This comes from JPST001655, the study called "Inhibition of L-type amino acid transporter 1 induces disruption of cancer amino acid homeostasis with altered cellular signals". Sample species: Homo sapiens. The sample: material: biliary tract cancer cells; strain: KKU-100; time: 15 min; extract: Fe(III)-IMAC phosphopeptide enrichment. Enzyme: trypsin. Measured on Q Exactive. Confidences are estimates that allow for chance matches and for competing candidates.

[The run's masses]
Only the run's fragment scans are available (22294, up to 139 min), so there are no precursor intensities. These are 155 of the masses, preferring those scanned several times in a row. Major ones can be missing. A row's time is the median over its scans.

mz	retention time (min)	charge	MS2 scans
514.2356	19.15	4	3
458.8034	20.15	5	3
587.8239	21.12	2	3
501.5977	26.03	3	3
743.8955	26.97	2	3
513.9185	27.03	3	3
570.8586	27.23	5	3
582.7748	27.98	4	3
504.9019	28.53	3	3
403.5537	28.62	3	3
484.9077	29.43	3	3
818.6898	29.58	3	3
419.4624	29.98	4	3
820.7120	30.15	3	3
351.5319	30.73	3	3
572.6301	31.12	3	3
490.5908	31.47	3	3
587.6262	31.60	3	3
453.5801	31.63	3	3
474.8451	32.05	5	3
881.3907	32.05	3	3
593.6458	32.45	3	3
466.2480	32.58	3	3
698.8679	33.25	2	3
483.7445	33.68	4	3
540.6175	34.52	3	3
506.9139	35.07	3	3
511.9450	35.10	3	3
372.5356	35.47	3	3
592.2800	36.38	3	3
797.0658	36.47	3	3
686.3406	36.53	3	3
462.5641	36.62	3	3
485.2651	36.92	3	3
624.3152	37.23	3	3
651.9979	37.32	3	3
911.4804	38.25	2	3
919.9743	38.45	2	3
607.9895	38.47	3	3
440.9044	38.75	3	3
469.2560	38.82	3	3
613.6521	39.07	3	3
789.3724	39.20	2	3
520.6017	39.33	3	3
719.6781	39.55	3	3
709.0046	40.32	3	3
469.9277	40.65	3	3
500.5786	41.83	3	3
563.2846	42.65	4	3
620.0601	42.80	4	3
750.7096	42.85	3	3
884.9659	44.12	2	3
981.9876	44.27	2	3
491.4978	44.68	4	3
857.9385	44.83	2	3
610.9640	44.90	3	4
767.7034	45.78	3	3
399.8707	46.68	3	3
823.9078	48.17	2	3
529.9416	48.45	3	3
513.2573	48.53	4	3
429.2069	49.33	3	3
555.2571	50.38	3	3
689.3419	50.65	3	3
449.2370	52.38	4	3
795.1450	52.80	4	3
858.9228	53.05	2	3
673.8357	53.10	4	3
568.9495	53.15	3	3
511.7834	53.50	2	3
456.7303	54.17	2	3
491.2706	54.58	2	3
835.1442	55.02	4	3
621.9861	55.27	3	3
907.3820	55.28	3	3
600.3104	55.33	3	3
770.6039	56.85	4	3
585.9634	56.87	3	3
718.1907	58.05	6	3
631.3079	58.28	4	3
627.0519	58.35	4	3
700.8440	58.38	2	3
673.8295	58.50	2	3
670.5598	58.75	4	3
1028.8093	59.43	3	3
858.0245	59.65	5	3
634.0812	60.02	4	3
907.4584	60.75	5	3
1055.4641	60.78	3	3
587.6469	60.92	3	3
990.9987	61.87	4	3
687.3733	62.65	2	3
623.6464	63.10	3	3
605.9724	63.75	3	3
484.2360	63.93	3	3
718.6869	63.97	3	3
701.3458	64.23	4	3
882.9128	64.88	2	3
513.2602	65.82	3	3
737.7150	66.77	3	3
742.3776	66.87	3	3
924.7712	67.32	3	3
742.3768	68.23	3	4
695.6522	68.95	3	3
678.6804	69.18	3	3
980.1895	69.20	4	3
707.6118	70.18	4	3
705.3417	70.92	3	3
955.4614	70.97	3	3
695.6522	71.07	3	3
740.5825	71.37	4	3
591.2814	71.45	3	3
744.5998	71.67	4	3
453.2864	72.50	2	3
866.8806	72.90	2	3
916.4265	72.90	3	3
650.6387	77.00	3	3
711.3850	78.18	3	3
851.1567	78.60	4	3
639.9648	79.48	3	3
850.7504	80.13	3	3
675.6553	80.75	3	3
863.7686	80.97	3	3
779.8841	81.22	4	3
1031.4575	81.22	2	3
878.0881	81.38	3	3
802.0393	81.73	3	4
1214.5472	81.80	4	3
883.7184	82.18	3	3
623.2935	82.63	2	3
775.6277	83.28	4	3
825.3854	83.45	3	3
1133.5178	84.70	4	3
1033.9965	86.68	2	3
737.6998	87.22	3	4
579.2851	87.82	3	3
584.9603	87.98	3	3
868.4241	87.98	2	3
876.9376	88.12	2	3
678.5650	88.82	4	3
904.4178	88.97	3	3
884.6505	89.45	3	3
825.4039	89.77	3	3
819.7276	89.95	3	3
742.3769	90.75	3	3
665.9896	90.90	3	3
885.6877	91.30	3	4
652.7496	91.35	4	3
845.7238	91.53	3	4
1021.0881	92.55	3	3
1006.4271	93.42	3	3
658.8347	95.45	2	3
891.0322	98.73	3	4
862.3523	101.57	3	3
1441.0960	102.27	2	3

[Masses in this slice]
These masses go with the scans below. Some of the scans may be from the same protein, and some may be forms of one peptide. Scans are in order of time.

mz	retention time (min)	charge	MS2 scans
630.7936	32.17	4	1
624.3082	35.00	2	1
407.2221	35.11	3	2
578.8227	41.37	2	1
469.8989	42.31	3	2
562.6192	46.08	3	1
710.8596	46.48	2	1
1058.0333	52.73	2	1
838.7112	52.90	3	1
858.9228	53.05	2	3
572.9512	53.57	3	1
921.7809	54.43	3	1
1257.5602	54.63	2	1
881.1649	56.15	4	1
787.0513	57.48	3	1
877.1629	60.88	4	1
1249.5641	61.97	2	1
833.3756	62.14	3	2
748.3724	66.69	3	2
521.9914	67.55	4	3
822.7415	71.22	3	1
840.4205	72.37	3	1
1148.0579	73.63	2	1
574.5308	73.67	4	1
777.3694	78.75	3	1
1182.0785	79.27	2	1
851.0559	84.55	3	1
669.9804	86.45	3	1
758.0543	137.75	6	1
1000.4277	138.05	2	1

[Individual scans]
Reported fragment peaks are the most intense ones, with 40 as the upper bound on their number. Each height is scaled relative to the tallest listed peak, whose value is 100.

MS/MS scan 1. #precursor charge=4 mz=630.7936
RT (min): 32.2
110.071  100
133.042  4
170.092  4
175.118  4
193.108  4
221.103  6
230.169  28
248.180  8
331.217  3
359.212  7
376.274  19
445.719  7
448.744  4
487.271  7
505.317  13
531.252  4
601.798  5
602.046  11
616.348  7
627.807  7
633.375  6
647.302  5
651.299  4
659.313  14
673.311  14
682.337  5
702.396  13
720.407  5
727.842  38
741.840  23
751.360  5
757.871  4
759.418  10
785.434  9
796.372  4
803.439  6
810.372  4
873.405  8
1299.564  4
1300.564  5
Assignment: (+229.16)-EQC(+57.02)SRPPTC(+57.02)HHTS(+79.97)QEK(+229.16)
Confidence: 60%
Other candidates: (+229.16)-EQC(+57.02)SRPPTC(+57.02)HHT(+79.97)SQEK(+229.16) [35%]
Too few site-determining ions to place the modification firmly.
Source protein: NF-X1-type zinc finger protein NFXL1 (NFXL1, Q6ZNB6)
Peak assignments under the best match: 110.071 (imm. H), 230.169 (cleaved tag), 741.840 (b10²⁺), 376.274 (y1), 673.311 (b9²⁺), 702.396 (y4-H3PO4), 505.317 (y2), 873.405 (b5-NH3), 445.719 (b5²⁺), 616.348 (y3-NH3), 359.212 (b1), 487.271 (b2), 633.375 (y3), 803.439 (y5-H3PO4), 647.302 (b3), 133.042 (imm. C(cam)), 810.372 (b11²⁺), 331.217 (a1)

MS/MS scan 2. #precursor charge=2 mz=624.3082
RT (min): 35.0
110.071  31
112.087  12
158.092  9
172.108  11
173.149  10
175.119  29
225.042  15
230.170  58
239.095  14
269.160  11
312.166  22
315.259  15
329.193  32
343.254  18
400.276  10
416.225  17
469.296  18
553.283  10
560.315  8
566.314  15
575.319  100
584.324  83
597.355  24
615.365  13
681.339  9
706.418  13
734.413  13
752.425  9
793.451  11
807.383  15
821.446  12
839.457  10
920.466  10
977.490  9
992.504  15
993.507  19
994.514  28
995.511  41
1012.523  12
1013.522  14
Assignment: (+229.16)-LGS(+79.97)QHSPGR
Confidence: 99%
Source protein: Abl interactor 1 (ABI1, Q8IZP0)
Peak assignments: 575.319 (p-H3PO4²⁺), 230.170 (cleaved tag), 329.193 (y3), 110.071 (imm. H), 175.119 (y1), 597.355 (b4-H3PO4), 312.166 (y3-NH3), 343.254 (b1), 469.296 (b3-H3PO4), 416.225 (y4), 807.383 (y8-H3PO4), 315.259 (a1), 734.413 (b5-H3PO4), 821.446 (b6-H3PO4), 112.087 (imm. R-NH3), 400.276 (b2), 553.283 (y5), 681.339 (y6), 158.092 (y1-NH3)

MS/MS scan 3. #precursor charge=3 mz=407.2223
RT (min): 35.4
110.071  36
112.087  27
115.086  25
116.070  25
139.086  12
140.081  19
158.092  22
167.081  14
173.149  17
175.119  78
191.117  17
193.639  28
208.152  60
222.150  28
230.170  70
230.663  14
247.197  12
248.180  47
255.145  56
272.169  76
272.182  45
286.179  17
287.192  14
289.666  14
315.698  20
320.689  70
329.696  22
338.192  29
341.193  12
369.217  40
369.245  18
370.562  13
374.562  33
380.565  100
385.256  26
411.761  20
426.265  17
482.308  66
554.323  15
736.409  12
Assignment: (+229.16)-RGQS(+79.97)PLPR
Confidence: 90%
Source protein: U6 snRNA phosphodiesterase 1 (USB1, Q9BQ65)
Peak assignments: 175.119 (y1), 272.169 (y2), 230.170 (cleaved tag), 320.689 (b4-H3PO4²⁺), 482.308 (y4), 255.145 (y2-NH3), 369.217 (b5-H3PO4²⁺), 374.562 (p-H3PO4³⁺), 222.150 (b2²⁺), 193.639 (b1²⁺), 112.087 (imm. R-NH3), 385.256 (y3), 158.092 (y1-NH3), 286.179 (b3²⁺), 426.265 (b2-NH3), 554.323 (b3-NH3), 736.409 (y7-H3PO4)

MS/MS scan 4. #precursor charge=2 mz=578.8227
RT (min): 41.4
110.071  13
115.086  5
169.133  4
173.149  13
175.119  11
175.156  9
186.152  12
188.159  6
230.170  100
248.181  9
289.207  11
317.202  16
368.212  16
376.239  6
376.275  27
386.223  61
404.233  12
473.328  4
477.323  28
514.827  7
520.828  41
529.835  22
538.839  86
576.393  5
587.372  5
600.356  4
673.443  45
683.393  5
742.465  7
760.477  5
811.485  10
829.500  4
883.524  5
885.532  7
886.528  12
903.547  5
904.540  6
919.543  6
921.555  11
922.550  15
Assignment: (+229.16)-SRSHTPSR
Confidence: 25%
Source protein: Protein SON (SON, P18583), if the peptide is right
Peak assignments: 230.170 (cleaved tag), 317.202 (b1), 110.071 (imm. H), 289.207 (a1), 175.119 (y1)

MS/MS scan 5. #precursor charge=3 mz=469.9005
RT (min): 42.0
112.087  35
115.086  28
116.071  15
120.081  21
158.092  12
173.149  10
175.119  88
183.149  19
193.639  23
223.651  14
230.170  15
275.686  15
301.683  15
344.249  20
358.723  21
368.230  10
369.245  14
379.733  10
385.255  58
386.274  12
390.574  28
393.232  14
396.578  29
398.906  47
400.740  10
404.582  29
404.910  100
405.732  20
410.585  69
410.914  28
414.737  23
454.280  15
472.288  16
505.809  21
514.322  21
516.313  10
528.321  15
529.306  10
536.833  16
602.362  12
Assignment: (+229.16)-RFS(+79.97)RS(+79.97)PIR
Confidence: 99%
Source protein: Protein SON (SON, P18583)
Peak assignments: 175.119 (y1), 385.255 (y3), 112.087 (imm. R-NH3), 193.639 (b1²⁺), 120.081 (imm. F), 301.683 (b3-H3PO4²⁺), 454.280 (y4-H3PO4), 230.170 (cleaved tag), 602.362 (b3-H3PO4), 158.092 (y1-NH3), 386.274 (b1), 368.230 (y3-NH3), 379.733 (b4-H3PO4²⁺), 516.313 (b2-NH3)

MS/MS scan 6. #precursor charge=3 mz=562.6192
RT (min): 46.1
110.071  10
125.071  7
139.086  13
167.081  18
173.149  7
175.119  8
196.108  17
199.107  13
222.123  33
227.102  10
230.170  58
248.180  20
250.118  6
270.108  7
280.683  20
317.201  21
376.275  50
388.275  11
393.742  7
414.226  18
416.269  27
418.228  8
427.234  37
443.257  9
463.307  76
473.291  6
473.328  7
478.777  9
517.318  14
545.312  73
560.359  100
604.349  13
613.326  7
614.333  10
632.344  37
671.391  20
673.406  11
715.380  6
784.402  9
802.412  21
Assignment: (+229.16)-SVESTS(+79.97)PEPSK(+229.16)
Confidence: 90%
Other candidates: (+229.16)-SVEST(+79.97)SPEPSK(+229.16) [5%]
Too few site-determining ions to place the modification firmly.
Source protein: Protein SON (SON, P18583)
Peak assignments under the best match: 560.359 (y3), 463.307 (y2), 545.312 (b3), 230.170 (cleaved tag), 376.275 (y1), 632.344 (b4), 416.269 (b2), 317.201 (b1), 802.412 (b6-H3PO4), 671.391 (y4-H2O), 280.683 (y3²⁺), 517.318 (a3), 604.349 (a4), 199.107 (PE-CO internal), 388.275 (a2), 227.102 (PE internal), 614.333 (b4-H2O), 715.380 (b5-H2O)

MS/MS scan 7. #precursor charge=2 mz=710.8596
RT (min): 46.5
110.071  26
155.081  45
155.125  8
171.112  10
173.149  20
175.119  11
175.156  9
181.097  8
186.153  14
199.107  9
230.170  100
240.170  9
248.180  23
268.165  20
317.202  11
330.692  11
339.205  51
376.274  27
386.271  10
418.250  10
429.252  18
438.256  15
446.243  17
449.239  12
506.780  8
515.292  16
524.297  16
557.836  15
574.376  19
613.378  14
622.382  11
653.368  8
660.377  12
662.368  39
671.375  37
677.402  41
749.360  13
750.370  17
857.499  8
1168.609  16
Assignment: (+229.16)-SEYGT(+79.97)PTK(+229.16)
Confidence: 90%
Source protein: SMC5-SMC6 complex localization factor protein 2 (SLF2, Q8IX21)
Peak assignments: 230.170 (cleaved tag), 376.274 (y1), 574.376 (y3), 446.243 (b2), 749.360 (b5-H3PO4), 317.202 (b1), 418.250 (a2)

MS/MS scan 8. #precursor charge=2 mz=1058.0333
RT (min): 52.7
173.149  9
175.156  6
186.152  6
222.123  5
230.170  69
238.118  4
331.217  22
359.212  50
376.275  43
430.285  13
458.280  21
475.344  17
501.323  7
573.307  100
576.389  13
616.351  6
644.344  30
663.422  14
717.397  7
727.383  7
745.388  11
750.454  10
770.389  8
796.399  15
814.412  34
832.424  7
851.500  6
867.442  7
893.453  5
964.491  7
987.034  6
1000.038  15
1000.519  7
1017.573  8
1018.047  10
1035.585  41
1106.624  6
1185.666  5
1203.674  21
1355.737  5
Assignment: (+229.16)-EVDATS(+79.97)PAPSTSSTVK(+229.16)
Confidence: 98%
Source protein: Gamma-interferon-inducible protein 16 (IFI16, Q16666)
Peak assignments: 573.307 (b3), 230.170 (cleaved tag), 359.212 (b1), 376.275 (y1), 1035.585 (y8), 814.412 (b6-H3PO4), 644.344 (b4), 331.217 (a1), 1203.674 (y10), 458.280 (b2), 475.344 (y2), 663.422 (y4), 430.285 (a2), 576.389 (y3), 745.388 (b5), 750.454 (y5), 1017.573 (y8-H2O), 727.383 (b5-H2O), 717.397 (a5), 1106.624 (y9), 616.351 (a4), 851.500 (y6), 1185.666 (y10-H2O)

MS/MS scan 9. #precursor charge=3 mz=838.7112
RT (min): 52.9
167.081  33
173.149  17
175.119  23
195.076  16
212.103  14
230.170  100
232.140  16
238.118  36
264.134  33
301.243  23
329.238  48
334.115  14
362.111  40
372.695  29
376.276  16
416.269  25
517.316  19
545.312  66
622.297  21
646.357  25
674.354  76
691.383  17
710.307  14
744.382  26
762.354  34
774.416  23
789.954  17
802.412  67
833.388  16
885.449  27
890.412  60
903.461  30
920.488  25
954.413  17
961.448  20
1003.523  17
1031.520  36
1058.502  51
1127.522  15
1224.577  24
Assignment: (+229.16)-VSEEQTQPPS(+79.97)PAGAGM(+15.99)STAMGR
Confidence: 95%
Source protein: Gamma-interferon-inducible protein 16 (IFI16, Q16666)
Peak assignments: 230.170 (cleaved tag), 674.354 (b4), 802.412 (b5), 545.312 (b3), 890.412 (y10-CH4SO), 1058.502 (y12-CH4SO), 329.238 (b1), 362.111 (PPS(+79.97) internal), 1031.520 (b7), 762.354 (y8-CH4SO), 903.461 (b6), 885.449 (b6-H2O), 416.269 (b2), 646.357 (a4), 774.416 (a5), 175.119 (y1), 301.243 (a1), 622.297 (y6), 961.448 (y11-CH4SO), 517.316 (a3), 954.413 (y10), 1003.523 (a7), 833.388 (y9-CH4SO), 232.140 (y2)

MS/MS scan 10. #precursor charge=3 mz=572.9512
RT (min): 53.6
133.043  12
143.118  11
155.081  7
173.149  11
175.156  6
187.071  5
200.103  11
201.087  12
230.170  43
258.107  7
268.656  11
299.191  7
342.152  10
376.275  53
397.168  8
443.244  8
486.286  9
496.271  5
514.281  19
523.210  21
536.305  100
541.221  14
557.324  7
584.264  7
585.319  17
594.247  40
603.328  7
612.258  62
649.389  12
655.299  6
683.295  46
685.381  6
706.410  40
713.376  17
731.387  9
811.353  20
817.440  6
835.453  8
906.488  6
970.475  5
Assignment: (+229.16)-S(+79.97)GSAAQAEGLC(+57.02)K(+229.16)
Confidence: 99%
Source protein: Dol-P-Man:Man(5)GlcNAc(2)-PP-Dol alpha-1,3-mannosyltransferase (ALG3, Q92685)
Peak assignments: 536.305 (y2), 612.258 (b4), 376.275 (y1), 683.295 (b5), 230.170 (cleaved tag), 706.410 (y4), 594.247 (b4-H2O), 523.210 (b3-H2O), 811.353 (b6), 514.281 (b4-H3PO4), 713.376 (b6-H3PO4), 585.319 (b5-H3PO4), 541.221 (b3), 201.087 (AE internal), 649.389 (y3), 133.043 (imm. C(cam)), 268.656 (y2²⁺), 200.103 (AQ internal), 397.168 (b1), 443.244 (b3-H3PO4), 835.453 (y5), 584.264 (a4), 258.107 (AEG internal), 906.488 (y6), 655.299 (a5), 817.440 (y5-H2O), 970.475 (b9-H3PO4), 187.071 (EG internal)

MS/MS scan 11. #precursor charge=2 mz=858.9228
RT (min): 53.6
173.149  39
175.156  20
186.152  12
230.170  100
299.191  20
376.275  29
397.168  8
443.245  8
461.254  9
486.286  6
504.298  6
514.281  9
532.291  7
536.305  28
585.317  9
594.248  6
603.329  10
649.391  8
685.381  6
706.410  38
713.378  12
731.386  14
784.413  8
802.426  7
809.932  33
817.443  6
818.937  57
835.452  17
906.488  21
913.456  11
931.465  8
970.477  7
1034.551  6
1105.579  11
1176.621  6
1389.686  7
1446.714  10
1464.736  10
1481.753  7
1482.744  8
Same neutral mass as scan 10, in a different charge state and at about the same time. The peaks in common include scan 10's b1, y1, y2, y3, y4, y5 and y6.
Assignment: (+229.16)-S(+79.97)GSAAQAEGLC(+57.02)K(+229.16)
Confidence: 99%
Source protein: Dol-P-Man:Man(5)GlcNAc(2)-PP-Dol alpha-1,3-mannosyltransferase (ALG3, Q92685)
Peak assignments: 230.170 (cleaved tag), 706.410 (y4), 809.932 (p-H3PO4²⁺), 376.275 (y1), 536.305 (y2), 906.488 (y6), 835.452 (y5), 713.378 (b6-H3PO4), 913.456 (b8-H3PO4), 1105.579 (y8), 585.317 (b5-H3PO4), 514.281 (b4-H3PO4), 649.391 (y3), 443.245 (b3-H3PO4), 397.168 (b1), 784.413 (b7-H3PO4), 970.477 (b9-H3PO4), 817.443 (y5-H2O), 1034.551 (y7), 1176.621 (y9), 594.248 (b4-H2O)

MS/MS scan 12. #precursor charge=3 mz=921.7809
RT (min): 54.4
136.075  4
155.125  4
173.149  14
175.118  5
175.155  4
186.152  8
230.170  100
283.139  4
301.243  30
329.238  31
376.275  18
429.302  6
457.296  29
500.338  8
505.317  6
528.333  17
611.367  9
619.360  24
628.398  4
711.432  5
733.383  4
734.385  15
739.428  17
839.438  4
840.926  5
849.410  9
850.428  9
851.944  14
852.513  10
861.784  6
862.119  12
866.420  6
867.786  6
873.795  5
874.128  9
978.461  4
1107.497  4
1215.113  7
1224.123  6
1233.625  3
Assignment: (+229.16)-VQAM(+15.99)QIS(+79.97)SEK(+229.16)EEDDNEK(+229.16)
Confidence: 70%
Other candidates: (+229.16)-VQAM(+15.99)QISS(+79.97)EK(+229.16)EEDDNEK(+229.16) [25%]
Too few site-determining ions to place the modification firmly.
Source protein: Protein CDV3 homolog (CDV3, Q9UKY7)
Peak assignments under the best match: 230.170 (cleaved tag), 329.238 (b1), 301.243 (a1), 457.296 (b2), 619.360 (y3), 376.275 (y1), 739.428 (b5-CH4SO), 528.333 (b3), 734.385 (y4), 852.513 (b6-CH4SO), 611.367 (b4-CH4SO), 849.410 (y5), 500.338 (a3), 429.302 (a2), 505.317 (y2), 840.926 (y10²⁺), 1107.497 (y7), 978.461 (y6)

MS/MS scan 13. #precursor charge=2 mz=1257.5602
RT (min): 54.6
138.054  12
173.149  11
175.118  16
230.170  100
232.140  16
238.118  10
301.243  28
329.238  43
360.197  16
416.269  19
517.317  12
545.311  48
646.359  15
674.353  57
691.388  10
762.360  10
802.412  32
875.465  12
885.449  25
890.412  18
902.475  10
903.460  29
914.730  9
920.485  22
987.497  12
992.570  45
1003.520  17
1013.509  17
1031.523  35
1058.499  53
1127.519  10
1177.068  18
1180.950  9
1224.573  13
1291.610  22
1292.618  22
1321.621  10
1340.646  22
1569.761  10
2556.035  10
Assignment: (+229.16)-VSEEQTQPPS(+79.97)PAGAGM(+15.99)STAMGR
Confidence: 35%
Other candidates: (+229.16)-VSEEQTQPPS(+79.97)PAGAGMSTAM(+15.99)GR [25%]; (+229.16)-VSEEQTQPPSPAGAGM(+15.99)S(+79.97)TAMGR [15%]; (+229.16)-VSEEQTQPPSPAGAGM(+15.99)ST(+79.97)AMGR [10%]
Too few site-determining ions to place the modification firmly.
Source protein: Gamma-interferon-inducible protein 16 (IFI16, Q16666)
Peak assignments under the best match: 230.170 (cleaved tag), 674.353 (b4), 1058.499 (y12-CH4SO), 545.311 (b3), 329.238 (b1), 1031.523 (b7), 802.412 (b5), 903.460 (b6), 301.243 (a1), 885.449 (b6-H2O), 416.269 (b2), 890.412 (y10-CH4SO), 1003.520 (a7), 1013.509 (b7-H2O), 175.118 (y1), 232.140 (y2), 646.359 (a4), 517.317 (a3), 875.465 (a6)

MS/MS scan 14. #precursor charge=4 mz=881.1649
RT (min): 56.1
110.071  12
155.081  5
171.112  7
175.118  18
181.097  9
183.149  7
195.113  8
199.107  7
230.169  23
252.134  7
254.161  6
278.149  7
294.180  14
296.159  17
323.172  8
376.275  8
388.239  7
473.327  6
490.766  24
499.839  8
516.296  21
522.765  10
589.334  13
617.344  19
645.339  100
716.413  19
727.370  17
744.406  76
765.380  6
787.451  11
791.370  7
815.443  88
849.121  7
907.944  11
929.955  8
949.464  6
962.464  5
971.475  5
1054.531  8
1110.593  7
Assignment: (+229.16)-GTQEVAPPTPLT(+79.97)PTSHTANTS(+79.97)PRPVSGM(+15.99)ER
Confidence: 30%
Other candidates: (+229.16)-GTQEVAPPTPLTPTS(+79.97)HTANTS(+79.97)PRPVSGM(+15.99)ER [10%]; (+229.16)-GTQEVAPPTPLTPT(+79.97)SHTANTS(+79.97)PRPVSGM(+15.99)ER [5%]; (+229.16)-GTQEVAPPTPLT(+79.97)PTS(+79.97)HTANTSPRPVSGM(+15.99)ER [5%]
Too few site-determining ions to place the modification firmly.
Source protein: Casein kinase I isoform delta (CSNK1D, P48730), if the peptide is right
Peak assignments under the best match: 645.339 (b4), 815.443 (b6), 744.406 (b5), 490.766 (y9-CH4SO²⁺), 230.169 (cleaved tag), 516.296 (b3), 716.413 (a5), 617.344 (a4), 175.118 (y1), 296.159 (PPT internal), 727.370 (y7-CH4SO), 110.071 (imm. H), 787.451 (a6), 522.765 (y9²⁺), 181.097 (PT-H2O internal), 195.113 (PP internal), 388.239 (b2), 199.107 (PT internal), 171.112 (VA internal), 278.149 (PPT-H2O internal), 791.370 (y7), 1110.593 (b9), 254.161 (PR internal), 962.464 (b16²⁺)

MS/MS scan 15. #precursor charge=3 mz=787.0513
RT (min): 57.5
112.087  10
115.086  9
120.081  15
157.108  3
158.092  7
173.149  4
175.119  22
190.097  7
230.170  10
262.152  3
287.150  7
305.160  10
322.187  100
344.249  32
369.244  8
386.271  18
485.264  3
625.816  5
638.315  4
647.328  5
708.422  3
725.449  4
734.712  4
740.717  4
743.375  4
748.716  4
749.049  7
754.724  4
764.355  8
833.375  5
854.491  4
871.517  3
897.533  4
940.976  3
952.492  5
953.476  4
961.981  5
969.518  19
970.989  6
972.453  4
Assignment: (+229.16)-RPLEEDFRRS(+79.97)PTEDFR
Confidence: 98%
Source protein: RNA-binding protein 12B (RBM12B, Q8IXT5)
Peak assignments: 322.187 (y2), 175.119 (y1), 969.518 (b6), 386.271 (b1), 120.081 (imm. F), 112.087 (imm. R-NH3), 305.160 (y2-NH3), 230.170 (cleaved tag), 764.355 (y6), 158.092 (y1-NH3), 952.492 (b6-NH3), 833.375 (y7-H3PO4), 725.449 (b4), 854.491 (b5), 708.422 (b4-NH3), 157.108 (y1-H2O), 485.264 (b6²⁺)

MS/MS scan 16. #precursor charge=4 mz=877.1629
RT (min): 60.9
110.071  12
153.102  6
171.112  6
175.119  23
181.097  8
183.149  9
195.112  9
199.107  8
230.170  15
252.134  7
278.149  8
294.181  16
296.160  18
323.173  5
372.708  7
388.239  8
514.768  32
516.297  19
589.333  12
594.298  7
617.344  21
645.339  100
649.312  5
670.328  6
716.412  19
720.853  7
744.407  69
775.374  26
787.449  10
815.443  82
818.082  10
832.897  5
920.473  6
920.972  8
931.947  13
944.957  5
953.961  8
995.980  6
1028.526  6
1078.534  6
Assignment: (+229.16)-GTQEVAPPT(+79.97)PLTPTSHTANTS(+79.97)PRPVSGMER
Confidence: 30%
Other candidates: (+229.16)-GTQEVAPPTPLT(+79.97)PTSHTANTS(+79.97)PRPVSGMER [30%]
Too few site-determining ions to place the modification firmly.
Source protein: Casein kinase I isoform delta (CSNK1D, P48730), if the peptide is right
Peak assignments under the best match: 645.339 (b4), 815.443 (b6), 744.407 (b5), 514.768 (y9²⁺), 775.374 (y7), 175.119 (y1), 617.344 (a4), 716.412 (a5), 516.297 (b3), 230.170 (cleaved tag), 110.071 (imm. H), 787.449 (a6), 195.112 (PP internal), 953.961 (b16-NH3²⁺), 388.239 (b2), 181.097 (TP-H2O internal), 199.107 (TP internal), 1028.526 (y9), 171.112 (VA internal)

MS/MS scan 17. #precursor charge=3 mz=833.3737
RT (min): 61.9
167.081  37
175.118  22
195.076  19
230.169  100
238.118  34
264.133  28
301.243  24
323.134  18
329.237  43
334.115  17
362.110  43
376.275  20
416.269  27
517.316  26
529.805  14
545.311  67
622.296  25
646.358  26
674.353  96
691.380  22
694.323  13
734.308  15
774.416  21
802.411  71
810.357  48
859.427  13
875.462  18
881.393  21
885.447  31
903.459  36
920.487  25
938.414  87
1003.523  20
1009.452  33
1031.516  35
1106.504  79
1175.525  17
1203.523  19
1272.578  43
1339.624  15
Compared with scan 9, the neutral mass is about 16.01 Da lighter. The peaks in common include scan 9's b2, b3, b4, b5, b6, b7, y1 and y6. Shifted by that mass: scan 9's y10 to 938.414.
Assignment: (+229.16)-VSEEQTQPPS(+79.97)PAGAGMSTAMGR
Confidence: 99%
Source protein: Gamma-interferon-inducible protein 16 (IFI16, Q16666)
Peak assignments: 230.169 (cleaved tag), 674.353 (b4), 938.414 (y10), 1106.504 (y12), 802.411 (b5), 545.311 (b3), 810.357 (y8), 1272.578 (y14-H3PO4), 362.110 (PPS(+79.97) internal), 329.237 (b1), 903.459 (b6), 1031.516 (b7), 1009.452 (y11), 885.447 (b6-H2O), 416.269 (b2), 517.316 (a3), 646.358 (a4), 622.296 (y6), 301.243 (a1), 175.118 (y1), 774.416 (a5), 881.393 (y9), 1003.523 (a7), 875.462 (a6), 1175.525 (y13-H3PO4), 734.308 (y15²⁺)

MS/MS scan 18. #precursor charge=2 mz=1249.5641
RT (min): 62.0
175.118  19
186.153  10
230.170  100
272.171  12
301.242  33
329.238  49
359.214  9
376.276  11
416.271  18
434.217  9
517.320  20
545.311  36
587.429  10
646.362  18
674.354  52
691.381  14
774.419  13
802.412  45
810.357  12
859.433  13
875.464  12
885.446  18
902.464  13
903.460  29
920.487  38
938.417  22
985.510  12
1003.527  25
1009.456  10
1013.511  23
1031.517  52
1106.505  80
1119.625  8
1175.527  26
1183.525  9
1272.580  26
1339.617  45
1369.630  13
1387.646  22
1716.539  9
Same neutral mass as scan 17, in a different charge state and at about the same time. Shared peaks include scan 17's b5, b6, b7, y1, y8, y10, y11 and y12.
Assignment: (+229.16)-VSEEQTQPPS(+79.97)PAGAGMSTAMGR
Confidence: 99%
Source protein: Gamma-interferon-inducible protein 16 (IFI16, Q16666)
Peak assignments: 230.170 (cleaved tag), 1106.505 (y12), 674.354 (b4), 1031.517 (b7), 329.238 (b1), 802.412 (b5), 545.311 (b3), 301.242 (a1), 903.460 (b6), 1175.527 (y13-H3PO4), 1272.580 (y14-H3PO4), 1003.527 (a7), 1013.511 (b7-H2O), 938.417 (y10), 517.320 (a3), 175.118 (y1), 646.362 (a4), 416.271 (b2), 885.446 (b6-H2O), 1369.630 (y15-H3PO4), 774.419 (a5), 875.464 (a6), 810.357 (y8), 1009.456 (y11), 434.217 (y4)

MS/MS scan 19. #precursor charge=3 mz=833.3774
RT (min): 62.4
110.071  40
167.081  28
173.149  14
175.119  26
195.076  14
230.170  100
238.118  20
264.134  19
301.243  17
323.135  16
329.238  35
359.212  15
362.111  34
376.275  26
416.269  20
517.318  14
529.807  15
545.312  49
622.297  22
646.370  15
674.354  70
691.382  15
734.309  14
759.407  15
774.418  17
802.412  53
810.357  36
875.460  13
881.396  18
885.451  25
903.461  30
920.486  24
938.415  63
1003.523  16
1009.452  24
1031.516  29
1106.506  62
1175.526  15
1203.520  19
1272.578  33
Same neutral mass as scan 18, at another charge and at about the same time. Recurring here: that scan's b5, b6, b7, y1, y8, y10, y11 and y12.
Assignment: (+229.16)-VSEEQTQPPS(+79.97)PAGAGMSTAMGR
Confidence: 99%
Source protein: Gamma-interferon-inducible protein 16 (IFI16, Q16666)
Peak assignments: 230.170 (cleaved tag), 674.354 (b4), 938.415 (y10), 1106.506 (y12), 802.412 (b5), 545.312 (b3), 810.357 (y8), 329.238 (b1), 362.111 (PPS(+79.97) internal), 1272.578 (y14-H3PO4), 903.461 (b6), 1031.516 (b7), 175.119 (y1), 885.451 (b6-H2O), 1009.452 (y11), 622.297 (y6), 416.269 (b2), 881.396 (y9), 301.243 (a1), 774.418 (a5), 1003.523 (a7), 1175.526 (y13-H3PO4), 734.309 (y15²⁺), 517.318 (a3), 875.460 (a6)

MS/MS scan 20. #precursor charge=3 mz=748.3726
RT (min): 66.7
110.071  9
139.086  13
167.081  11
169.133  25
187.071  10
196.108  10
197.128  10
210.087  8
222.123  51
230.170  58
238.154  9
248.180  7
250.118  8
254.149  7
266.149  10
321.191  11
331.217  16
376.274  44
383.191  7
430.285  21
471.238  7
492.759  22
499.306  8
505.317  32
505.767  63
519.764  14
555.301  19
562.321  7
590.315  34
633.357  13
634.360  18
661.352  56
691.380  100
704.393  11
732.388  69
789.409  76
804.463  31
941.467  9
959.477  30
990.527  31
Assignment: (+229.16)-TVC(+57.02)AAGTS(+79.97)PVGEIGEEK(+229.16)
Confidence: 90%
Other candidates: (+229.16)-TVC(+57.02)AAGT(+79.97)SPVGEIGEEK(+229.16) [10%]
Too few site-determining ions to place the modification firmly.
Source protein: Protein SON (SON, P18583)
Peak assignments under the best match: 691.380 (y4), 789.409 (b6), 732.388 (b5), 230.170 (cleaved tag), 661.352 (b4), 376.274 (y1), 590.315 (b3), 505.317 (y2), 990.527 (y7), 804.463 (y5), 959.477 (b8-H3PO4), 169.133 (PV-CO internal), 430.285 (b2), 634.360 (y3), 331.217 (b1), 633.357 (a4), 704.393 (a5), 187.071 (GE internal), 197.128 (PV internal), 383.191 (PVGE internal), 254.149 (PVG internal), 562.321 (a3)

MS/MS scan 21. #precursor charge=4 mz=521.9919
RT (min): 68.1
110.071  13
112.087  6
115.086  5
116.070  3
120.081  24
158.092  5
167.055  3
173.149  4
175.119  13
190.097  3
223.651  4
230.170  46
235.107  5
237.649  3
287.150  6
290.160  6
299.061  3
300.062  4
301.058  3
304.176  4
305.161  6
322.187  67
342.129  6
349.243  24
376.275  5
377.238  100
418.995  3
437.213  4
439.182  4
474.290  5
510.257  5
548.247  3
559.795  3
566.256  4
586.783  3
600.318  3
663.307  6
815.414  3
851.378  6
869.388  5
Assignment: (+229.16)-FPPEDFRHS(+79.97)PEDFR
Confidence: 99%
Source protein: RNA-binding protein 12B (RBM12B, Q8IXT5)
Peak assignments: 377.238 (b1), 322.187 (y2), 230.170 (cleaved tag), 120.081 (imm. F), 349.243 (a1), 175.119 (y1), 110.071 (imm. H), 112.087 (imm. R-NH3), 663.307 (y5), 305.161 (y2-NH3), 342.129 (PED internal), 158.092 (y1-NH3), 474.290 (b2), 869.388 (y7-H3PO4), 437.213 (y3), 566.256 (y4), 304.176 (y2-H2O), 439.182 (PPED internal), 559.795 (b7²⁺), 586.783 (y9-H3PO4²⁺), 815.414 (b5), 548.247 (y4-H2O)

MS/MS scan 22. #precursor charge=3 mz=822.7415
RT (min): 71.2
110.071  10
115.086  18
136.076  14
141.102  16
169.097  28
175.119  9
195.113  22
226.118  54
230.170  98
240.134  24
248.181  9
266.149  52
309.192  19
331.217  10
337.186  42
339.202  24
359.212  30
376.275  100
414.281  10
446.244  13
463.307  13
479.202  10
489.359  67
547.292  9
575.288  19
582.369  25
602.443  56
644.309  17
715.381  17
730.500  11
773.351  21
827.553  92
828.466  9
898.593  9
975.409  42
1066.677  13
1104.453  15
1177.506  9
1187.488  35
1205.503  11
Assignment: (+229.16)-ESES(+79.97)ESDETPPAAPQLIK(+229.16)
Confidence: 75%
Other candidates: (+229.16)-ESESES(+79.97)DETPPAAPQLIK(+229.16) [20%]
Too few site-determining ions to place the modification firmly.
Source protein: H/ACA ribonucleoprotein complex subunit DKC1 (DKC1, O60832)
Peak assignments under the best match: 376.275 (y1), 230.170 (cleaved tag), 827.553 (y5), 489.359 (y2), 602.443 (y3), 226.118 (PQ internal), 266.149 (PPA internal), 337.186 (PPAA internal), 975.409 (b7-H3PO4), 359.212 (b1), 169.097 (PA internal), 582.369 (y9²⁺), 339.202 (PQL internal), 240.134 (PAA internal), 195.113 (PP internal), 773.351 (b5-H3PO4), 575.288 (b3), 644.309 (b4-H3PO4), 141.102 (PA-CO internal), 1104.453 (b8-H3PO4), 1066.677 (y8), 446.244 (b2), 730.500 (y4), 1205.503 (b9-H3PO4), 414.281 (y5²⁺), 331.217 (a1), 547.292 (a3), 898.593 (y6)

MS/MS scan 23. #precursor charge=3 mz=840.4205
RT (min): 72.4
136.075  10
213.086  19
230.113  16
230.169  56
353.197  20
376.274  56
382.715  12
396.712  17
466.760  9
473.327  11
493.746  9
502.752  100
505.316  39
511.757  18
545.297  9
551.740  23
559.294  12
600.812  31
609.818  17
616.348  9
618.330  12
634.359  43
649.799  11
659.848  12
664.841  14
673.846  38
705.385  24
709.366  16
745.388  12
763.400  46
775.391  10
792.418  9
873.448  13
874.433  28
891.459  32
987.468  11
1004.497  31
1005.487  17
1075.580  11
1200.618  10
Assignment: (+229.16)-RSYS(+79.97)SPDITQAIQEEEK(+229.16)
Confidence: 70%
Other candidates: (+229.16)-RS(+79.97)YSSPDITQAIQEEEK(+229.16) [20%]; (+229.16)-RSYSS(+79.97)PDITQAIQEEEK(+229.16) [10%]
Too few site-determining ions to place the modification firmly.
Source protein: Ubiquitin carboxyl-terminal hydrolase 8 (USP8, P40818)
Peak assignments under the best match: 502.752 (b7-H3PO4²⁺), 230.169 (cleaved tag), 376.274 (y1), 763.400 (y4), 634.359 (y3), 505.316 (y2), 673.846 (b10-H3PO4²⁺), 891.459 (y5), 1004.497 (b7-H3PO4), 874.433 (y5-NH3), 705.385 (b4-H3PO4), 551.740 (b7²⁺), 353.197 (b4-H3PO4²⁺), 213.086 (PD internal), 396.712 (b5-H3PO4²⁺), 609.818 (b9-H3PO4²⁺), 230.113 (TQ internal), 709.366 (b11-H3PO4²⁺), 873.448 (y5-H2O), 559.294 (b8-H3PO4²⁺), 745.388 (y4-H2O), 1075.580 (y7), 649.799 (b9-H2O²⁺), 136.075 (imm. Y), 616.348 (y3-H2O), 792.418 (b5-H3PO4)

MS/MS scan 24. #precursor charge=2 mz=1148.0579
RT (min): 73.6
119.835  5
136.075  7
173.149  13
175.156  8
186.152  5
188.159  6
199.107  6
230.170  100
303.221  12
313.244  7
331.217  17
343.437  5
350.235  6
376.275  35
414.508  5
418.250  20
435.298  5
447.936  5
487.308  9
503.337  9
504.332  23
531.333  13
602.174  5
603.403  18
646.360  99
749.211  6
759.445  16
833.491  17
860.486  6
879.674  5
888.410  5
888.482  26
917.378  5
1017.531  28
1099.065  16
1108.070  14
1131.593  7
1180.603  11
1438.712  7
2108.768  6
Assignment: (+229.16)-TSLDIEEYS(+79.97)DTEVQK(+229.16)
Confidence: 90%
Other candidates: (+229.16)-TSLDIEEY(+79.97)SDTEVQK(+229.16) [10%]
Too few site-determining ions to place the modification firmly.
Source protein: Thiopurine S-methyltransferase (TPMT, P51580)
Peak assignments under the best match: 230.170 (cleaved tag), 646.360 (b4), 376.275 (y1), 1017.531 (b7), 888.482 (b6), 504.332 (y2), 418.250 (b2), 603.403 (y3), 833.491 (y5), 331.217 (b1), 759.445 (b5), 1099.065 (p-H3PO4²⁺), 531.333 (b3), 303.221 (a1), 1180.603 (b8), 503.337 (a3), 487.308 (y2-NH3), 136.075 (imm. Y), 860.486 (a6)

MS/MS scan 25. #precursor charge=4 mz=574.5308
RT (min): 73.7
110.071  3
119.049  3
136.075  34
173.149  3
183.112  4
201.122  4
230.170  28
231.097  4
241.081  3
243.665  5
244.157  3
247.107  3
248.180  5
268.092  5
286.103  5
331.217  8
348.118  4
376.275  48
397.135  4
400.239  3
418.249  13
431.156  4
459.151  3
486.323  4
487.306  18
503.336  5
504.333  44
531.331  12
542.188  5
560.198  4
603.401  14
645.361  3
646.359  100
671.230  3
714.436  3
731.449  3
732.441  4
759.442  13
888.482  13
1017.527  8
Same neutral mass as scan 24, in a different charge state and at about the same time. The peaks in common include scan 24's b3, b4, b5, b6, b7, y1, y2 and y3.
Assignment: (+229.16)-TSLDIEEYS(+79.97)DTEVQK(+229.16)
Confidence: 60%
Other candidates: (+229.16)-TSLDIEEY(+79.97)SDTEVQK(+229.16) [20%]; (+229.16)-TSLDIEEYSDT(+79.97)EVQK(+229.16) [20%]
Too few site-determining ions to place the modification firmly.
Source protein: Thiopurine S-methyltransferase (TPMT, P51580)
Peak assignments under the best match: 646.359 (b4), 376.275 (y1), 504.333 (y2), 136.075 (imm. Y), 230.170 (cleaved tag), 487.306 (y2-NH3), 603.401 (y3), 888.482 (b6), 759.442 (b5), 418.249 (b2), 531.331 (b3), 1017.527 (b7), 331.217 (b1), 503.336 (a3), 732.441 (y4), 201.122 (SL internal), 231.097 (TE internal), 486.323 (y2-H2O), 183.112 (SL-H2O internal), 244.157 (y2-NH3²⁺), 731.449 (a5), 400.239 (b2-H2O), 714.436 (y4-H2O)

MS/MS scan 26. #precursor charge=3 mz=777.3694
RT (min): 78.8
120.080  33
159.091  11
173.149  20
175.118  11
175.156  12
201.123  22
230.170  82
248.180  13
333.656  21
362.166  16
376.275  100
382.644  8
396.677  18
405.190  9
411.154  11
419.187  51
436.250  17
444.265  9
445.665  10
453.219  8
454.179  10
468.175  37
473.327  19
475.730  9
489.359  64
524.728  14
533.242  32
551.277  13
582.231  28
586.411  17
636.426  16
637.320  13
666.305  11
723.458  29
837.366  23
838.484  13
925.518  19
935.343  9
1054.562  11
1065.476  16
Assignment: (+229.16)-S(+79.97)HDDGNIDLESDSFLK(+229.16)
Confidence: 99%
Source protein: Protein SON (SON, P18583)
Peak assignments: 376.275 (y1), 230.170 (cleaved tag), 489.359 (y2), 419.187 (b6-H3PO4²⁺), 468.175 (b6²⁺), 120.080 (imm. F), 533.242 (b8-H3PO4²⁺), 723.458 (y4), 582.231 (b8²⁺), 837.366 (b6-H3PO4), 333.656 (b4-H3PO4²⁺), 925.518 (y6), 436.250 (b2-H3PO4), 362.166 (b5-H3PO4²⁺), 636.426 (y3), 1065.476 (b8-H3PO4), 551.277 (b3-H3PO4), 838.484 (y5), 1054.562 (y7), 411.154 (b5²⁺), 666.305 (b4-H3PO4), 475.730 (b7-H3PO4²⁺), 935.343 (b6), 382.644 (b4²⁺)

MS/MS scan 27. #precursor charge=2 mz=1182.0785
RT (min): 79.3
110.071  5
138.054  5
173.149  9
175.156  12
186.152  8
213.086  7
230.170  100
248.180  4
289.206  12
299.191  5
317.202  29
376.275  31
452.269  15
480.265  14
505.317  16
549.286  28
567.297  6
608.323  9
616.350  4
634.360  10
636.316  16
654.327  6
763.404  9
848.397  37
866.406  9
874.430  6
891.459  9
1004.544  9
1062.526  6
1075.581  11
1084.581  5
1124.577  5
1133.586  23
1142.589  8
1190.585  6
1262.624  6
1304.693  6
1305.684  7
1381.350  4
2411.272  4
Assignment: (+229.16)-SYSS(+79.97)PDITQAIQEEEK(+229.16)
Confidence: 60%
Other candidates: (+229.16)-SYSSPDIT(+79.97)QAIQEEEK(+229.16) [40%]
Too few site-determining ions to place the modification firmly.
Source protein: Ubiquitin carboxyl-terminal hydrolase 8 (USP8, P40818)
Peak assignments under the best match: 230.170 (cleaved tag), 848.397 (b6-H3PO4), 376.275 (y1), 317.202 (b1), 549.286 (b3-H2O), 636.316 (b4-H3PO4), 505.317 (y2), 452.269 (a2), 480.265 (b2), 289.206 (a1), 1075.581 (y7), 634.360 (y3), 891.459 (y5), 1004.544 (y6), 763.404 (y4), 213.086 (PD internal), 567.297 (b3), 1190.585 (b9-H3PO4), 1062.526 (b8-H3PO4), 874.430 (y5-NH3), 1304.693 (y9), 616.350 (y3-H2O)

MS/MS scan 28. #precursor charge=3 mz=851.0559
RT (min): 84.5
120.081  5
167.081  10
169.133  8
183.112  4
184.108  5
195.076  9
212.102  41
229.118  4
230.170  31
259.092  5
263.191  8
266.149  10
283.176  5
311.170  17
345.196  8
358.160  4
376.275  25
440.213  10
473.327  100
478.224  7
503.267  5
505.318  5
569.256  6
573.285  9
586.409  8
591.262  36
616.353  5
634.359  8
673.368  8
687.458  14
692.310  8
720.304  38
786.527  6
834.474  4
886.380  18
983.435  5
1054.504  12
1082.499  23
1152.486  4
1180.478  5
Assignment: unknown

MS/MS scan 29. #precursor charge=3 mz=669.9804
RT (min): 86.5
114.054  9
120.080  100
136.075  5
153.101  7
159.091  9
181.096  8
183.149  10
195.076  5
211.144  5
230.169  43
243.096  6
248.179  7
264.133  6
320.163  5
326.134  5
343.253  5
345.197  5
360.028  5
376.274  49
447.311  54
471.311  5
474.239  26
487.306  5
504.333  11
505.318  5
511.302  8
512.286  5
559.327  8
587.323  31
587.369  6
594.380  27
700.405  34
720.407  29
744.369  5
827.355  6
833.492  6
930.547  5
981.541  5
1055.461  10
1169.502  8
Assignment: (+42.01)-AET(+79.97)EERSLDNFFAK(+229.16)
Confidence: 60%
Other candidates: (+42.01)-AETEERS(+79.97)LDNFFAK(+229.16) [40%]
Too few site-determining ions to place the modification firmly.
Source protein: Protein CDV3 homolog (CDV3, Q9UKY7)
Peak assignments under the best match: 120.080 (imm. F), 447.311 (y2), 376.274 (y1), 230.169 (cleaved tag), 594.380 (y3), 1055.461 (b9-H3PO4), 114.054 (b1), 1169.502 (b10-H3PO4), 827.355 (b7-H3PO4), 243.096 (b2), 326.134 (b3-H3PO4)

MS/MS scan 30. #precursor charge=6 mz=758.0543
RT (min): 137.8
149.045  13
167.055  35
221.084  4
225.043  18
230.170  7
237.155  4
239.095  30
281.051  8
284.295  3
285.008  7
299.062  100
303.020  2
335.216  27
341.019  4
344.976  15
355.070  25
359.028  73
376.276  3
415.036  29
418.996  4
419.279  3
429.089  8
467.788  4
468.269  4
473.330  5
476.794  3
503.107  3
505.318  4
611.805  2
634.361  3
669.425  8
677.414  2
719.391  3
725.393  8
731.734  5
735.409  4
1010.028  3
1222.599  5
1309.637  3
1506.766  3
Assignment: unassigned

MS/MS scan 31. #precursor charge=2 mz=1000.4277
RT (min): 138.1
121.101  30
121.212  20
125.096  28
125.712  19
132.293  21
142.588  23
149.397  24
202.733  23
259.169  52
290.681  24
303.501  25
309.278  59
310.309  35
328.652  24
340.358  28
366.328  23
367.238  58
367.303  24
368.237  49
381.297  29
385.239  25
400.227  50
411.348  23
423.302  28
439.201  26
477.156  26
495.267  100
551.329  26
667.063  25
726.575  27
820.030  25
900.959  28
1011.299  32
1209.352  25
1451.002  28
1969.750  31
Assignment: (+229.16)-GDC(+57.02)GT(+79.97)PSHS(+79.97)RRQPR
Confidence: 30%
Other candidates: (+229.16)-GDC(+57.02)GT(+79.97)PS(+79.97)HSRRQPR [20%]
Too few site-determining ions to place the modification firmly.
Source protein: POM121 and ZP3 fusion protein (POMZP3, Q6PJE2), if the peptide is right
Peak assignments under the best match: 400.227 (y3)

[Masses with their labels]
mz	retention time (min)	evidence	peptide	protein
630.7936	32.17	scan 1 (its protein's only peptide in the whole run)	(+229.16)-EQC(+57.02)SRPPTC(+57.02)HHTS(+79.97)QEK(+229.16) (site uncertain)	NFXL1 (rests on one peptide)
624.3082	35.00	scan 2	(+229.16)-LGS(+79.97)QHSPGR	ABI1
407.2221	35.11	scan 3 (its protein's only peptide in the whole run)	(+229.16)-RGQS(+79.97)PLPR	USB1 (rests on one peptide)
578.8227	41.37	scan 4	(+229.16)-SRSHTPSR (only a guess)	SON, if the peptide is right
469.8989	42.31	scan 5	(+229.16)-RFS(+79.97)RS(+79.97)PIR	SON
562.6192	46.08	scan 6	(+229.16)-SVESTS(+79.97)PEPSK(+229.16) (site uncertain)	SON
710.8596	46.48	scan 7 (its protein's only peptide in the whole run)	(+229.16)-SEYGT(+79.97)PTK(+229.16)	SLF2 (rests on one peptide)
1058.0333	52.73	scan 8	(+229.16)-EVDATS(+79.97)PAPSTSSTVK(+229.16)	IFI16
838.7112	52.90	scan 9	(+229.16)-VSEEQTQPPS(+79.97)PAGAGM(+15.99)STAMGR	IFI16
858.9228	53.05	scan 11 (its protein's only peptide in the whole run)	(+229.16)-S(+79.97)GSAAQAEGLC(+57.02)K(+229.16)	ALG3 (rests on one peptide)
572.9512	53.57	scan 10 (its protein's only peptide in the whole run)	(+229.16)-S(+79.97)GSAAQAEGLC(+57.02)K(+229.16)	ALG3 (rests on one peptide)
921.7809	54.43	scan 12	(+229.16)-VQAM(+15.99)QIS(+79.97)SEK(+229.16)EEDDNEK(+229.16) (site uncertain)	CDV3
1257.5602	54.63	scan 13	(+229.16)-VSEEQTQPPS(+79.97)PAGAGM(+15.99)STAMGR (site uncertain)	IFI16
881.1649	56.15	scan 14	(+229.16)-GTQEVAPPTPLT(+79.97)PTSHTANTS(+79.97)PRPVSGM(+15.99)ER (only a guess)	CSNK1D, if the peptide is right
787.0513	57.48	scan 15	(+229.16)-RPLEEDFRRS(+79.97)PTEDFR	RBM12B
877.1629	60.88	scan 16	(+229.16)-GTQEVAPPT(+79.97)PLTPTSHTANTS(+79.97)PRPVSGMER (only a guess)	CSNK1D, if the peptide is right
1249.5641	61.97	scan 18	(+229.16)-VSEEQTQPPS(+79.97)PAGAGMSTAMGR	IFI16
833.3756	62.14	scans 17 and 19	(+229.16)-VSEEQTQPPS(+79.97)PAGAGMSTAMGR	IFI16
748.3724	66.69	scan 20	(+229.16)-TVC(+57.02)AAGTS(+79.97)PVGEIGEEK(+229.16) (site uncertain)	SON
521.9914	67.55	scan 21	(+229.16)-FPPEDFRHS(+79.97)PEDFR	RBM12B
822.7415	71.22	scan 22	(+229.16)-ESES(+79.97)ESDETPPAAPQLIK(+229.16) (site uncertain)	DKC1
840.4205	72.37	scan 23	(+229.16)-RSYS(+79.97)SPDITQAIQEEEK(+229.16) (site uncertain)	USP8
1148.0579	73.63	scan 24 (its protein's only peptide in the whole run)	(+229.16)-TSLDIEEYS(+79.97)DTEVQK(+229.16) (site uncertain)	TPMT (rests on one peptide)
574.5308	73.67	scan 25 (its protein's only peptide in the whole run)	(+229.16)-TSLDIEEYS(+79.97)DTEVQK(+229.16) (site uncertain)	TPMT (rests on one peptide)
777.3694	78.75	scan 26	(+229.16)-S(+79.97)HDDGNIDLESDSFLK(+229.16)	SON
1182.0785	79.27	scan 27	(+229.16)-SYSS(+79.97)PDITQAIQEEEK(+229.16) (site uncertain)	USP8
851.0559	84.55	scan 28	no label	-
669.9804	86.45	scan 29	(+42.01)-AET(+79.97)EERSLDNFFAK(+229.16) (site uncertain)	CDV3
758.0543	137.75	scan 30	no label	-
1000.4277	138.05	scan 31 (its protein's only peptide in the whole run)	(+229.16)-GDC(+57.02)GT(+79.97)PSHS(+79.97)RRQPR (only a guess)	POMZP3, if the peptide is right (rests on one peptide)

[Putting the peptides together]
- Scans 5, 6, 20 and 26: 4 peptides of Protein SON (SON, P18583). These scans cover residues 142-157, 278-288, 1549-1565 and 2027-2034 of its 2426 residues. Scan 4 may belong here too.
- Scans 8, 9, 13, 17, 18 and 19: 2 peptides of Gamma-interferon-inducible protein 16 (IFI16, Q16666). These scans cover residues 101-116 and 144-165 of its 785 residues.
- Scans 12 and 29: 2 peptides of Protein CDV3 homolog (CDV3, Q9UKY7). These scans cover residues 2-15 and 100-116 of its 258 residues.
- Scans 15 and 21: 2 peptides of RNA-binding protein 12B (RBM12B, Q8IXT5). These scans cover residues 567-580 and 629-644 of its 1001 residues.
- Scans 23 and 27: 2 peptides of Ubiquitin carboxyl-terminal hydrolase 8 (USP8, P40818). These scans cover residues 715-731 of its 1118 residues.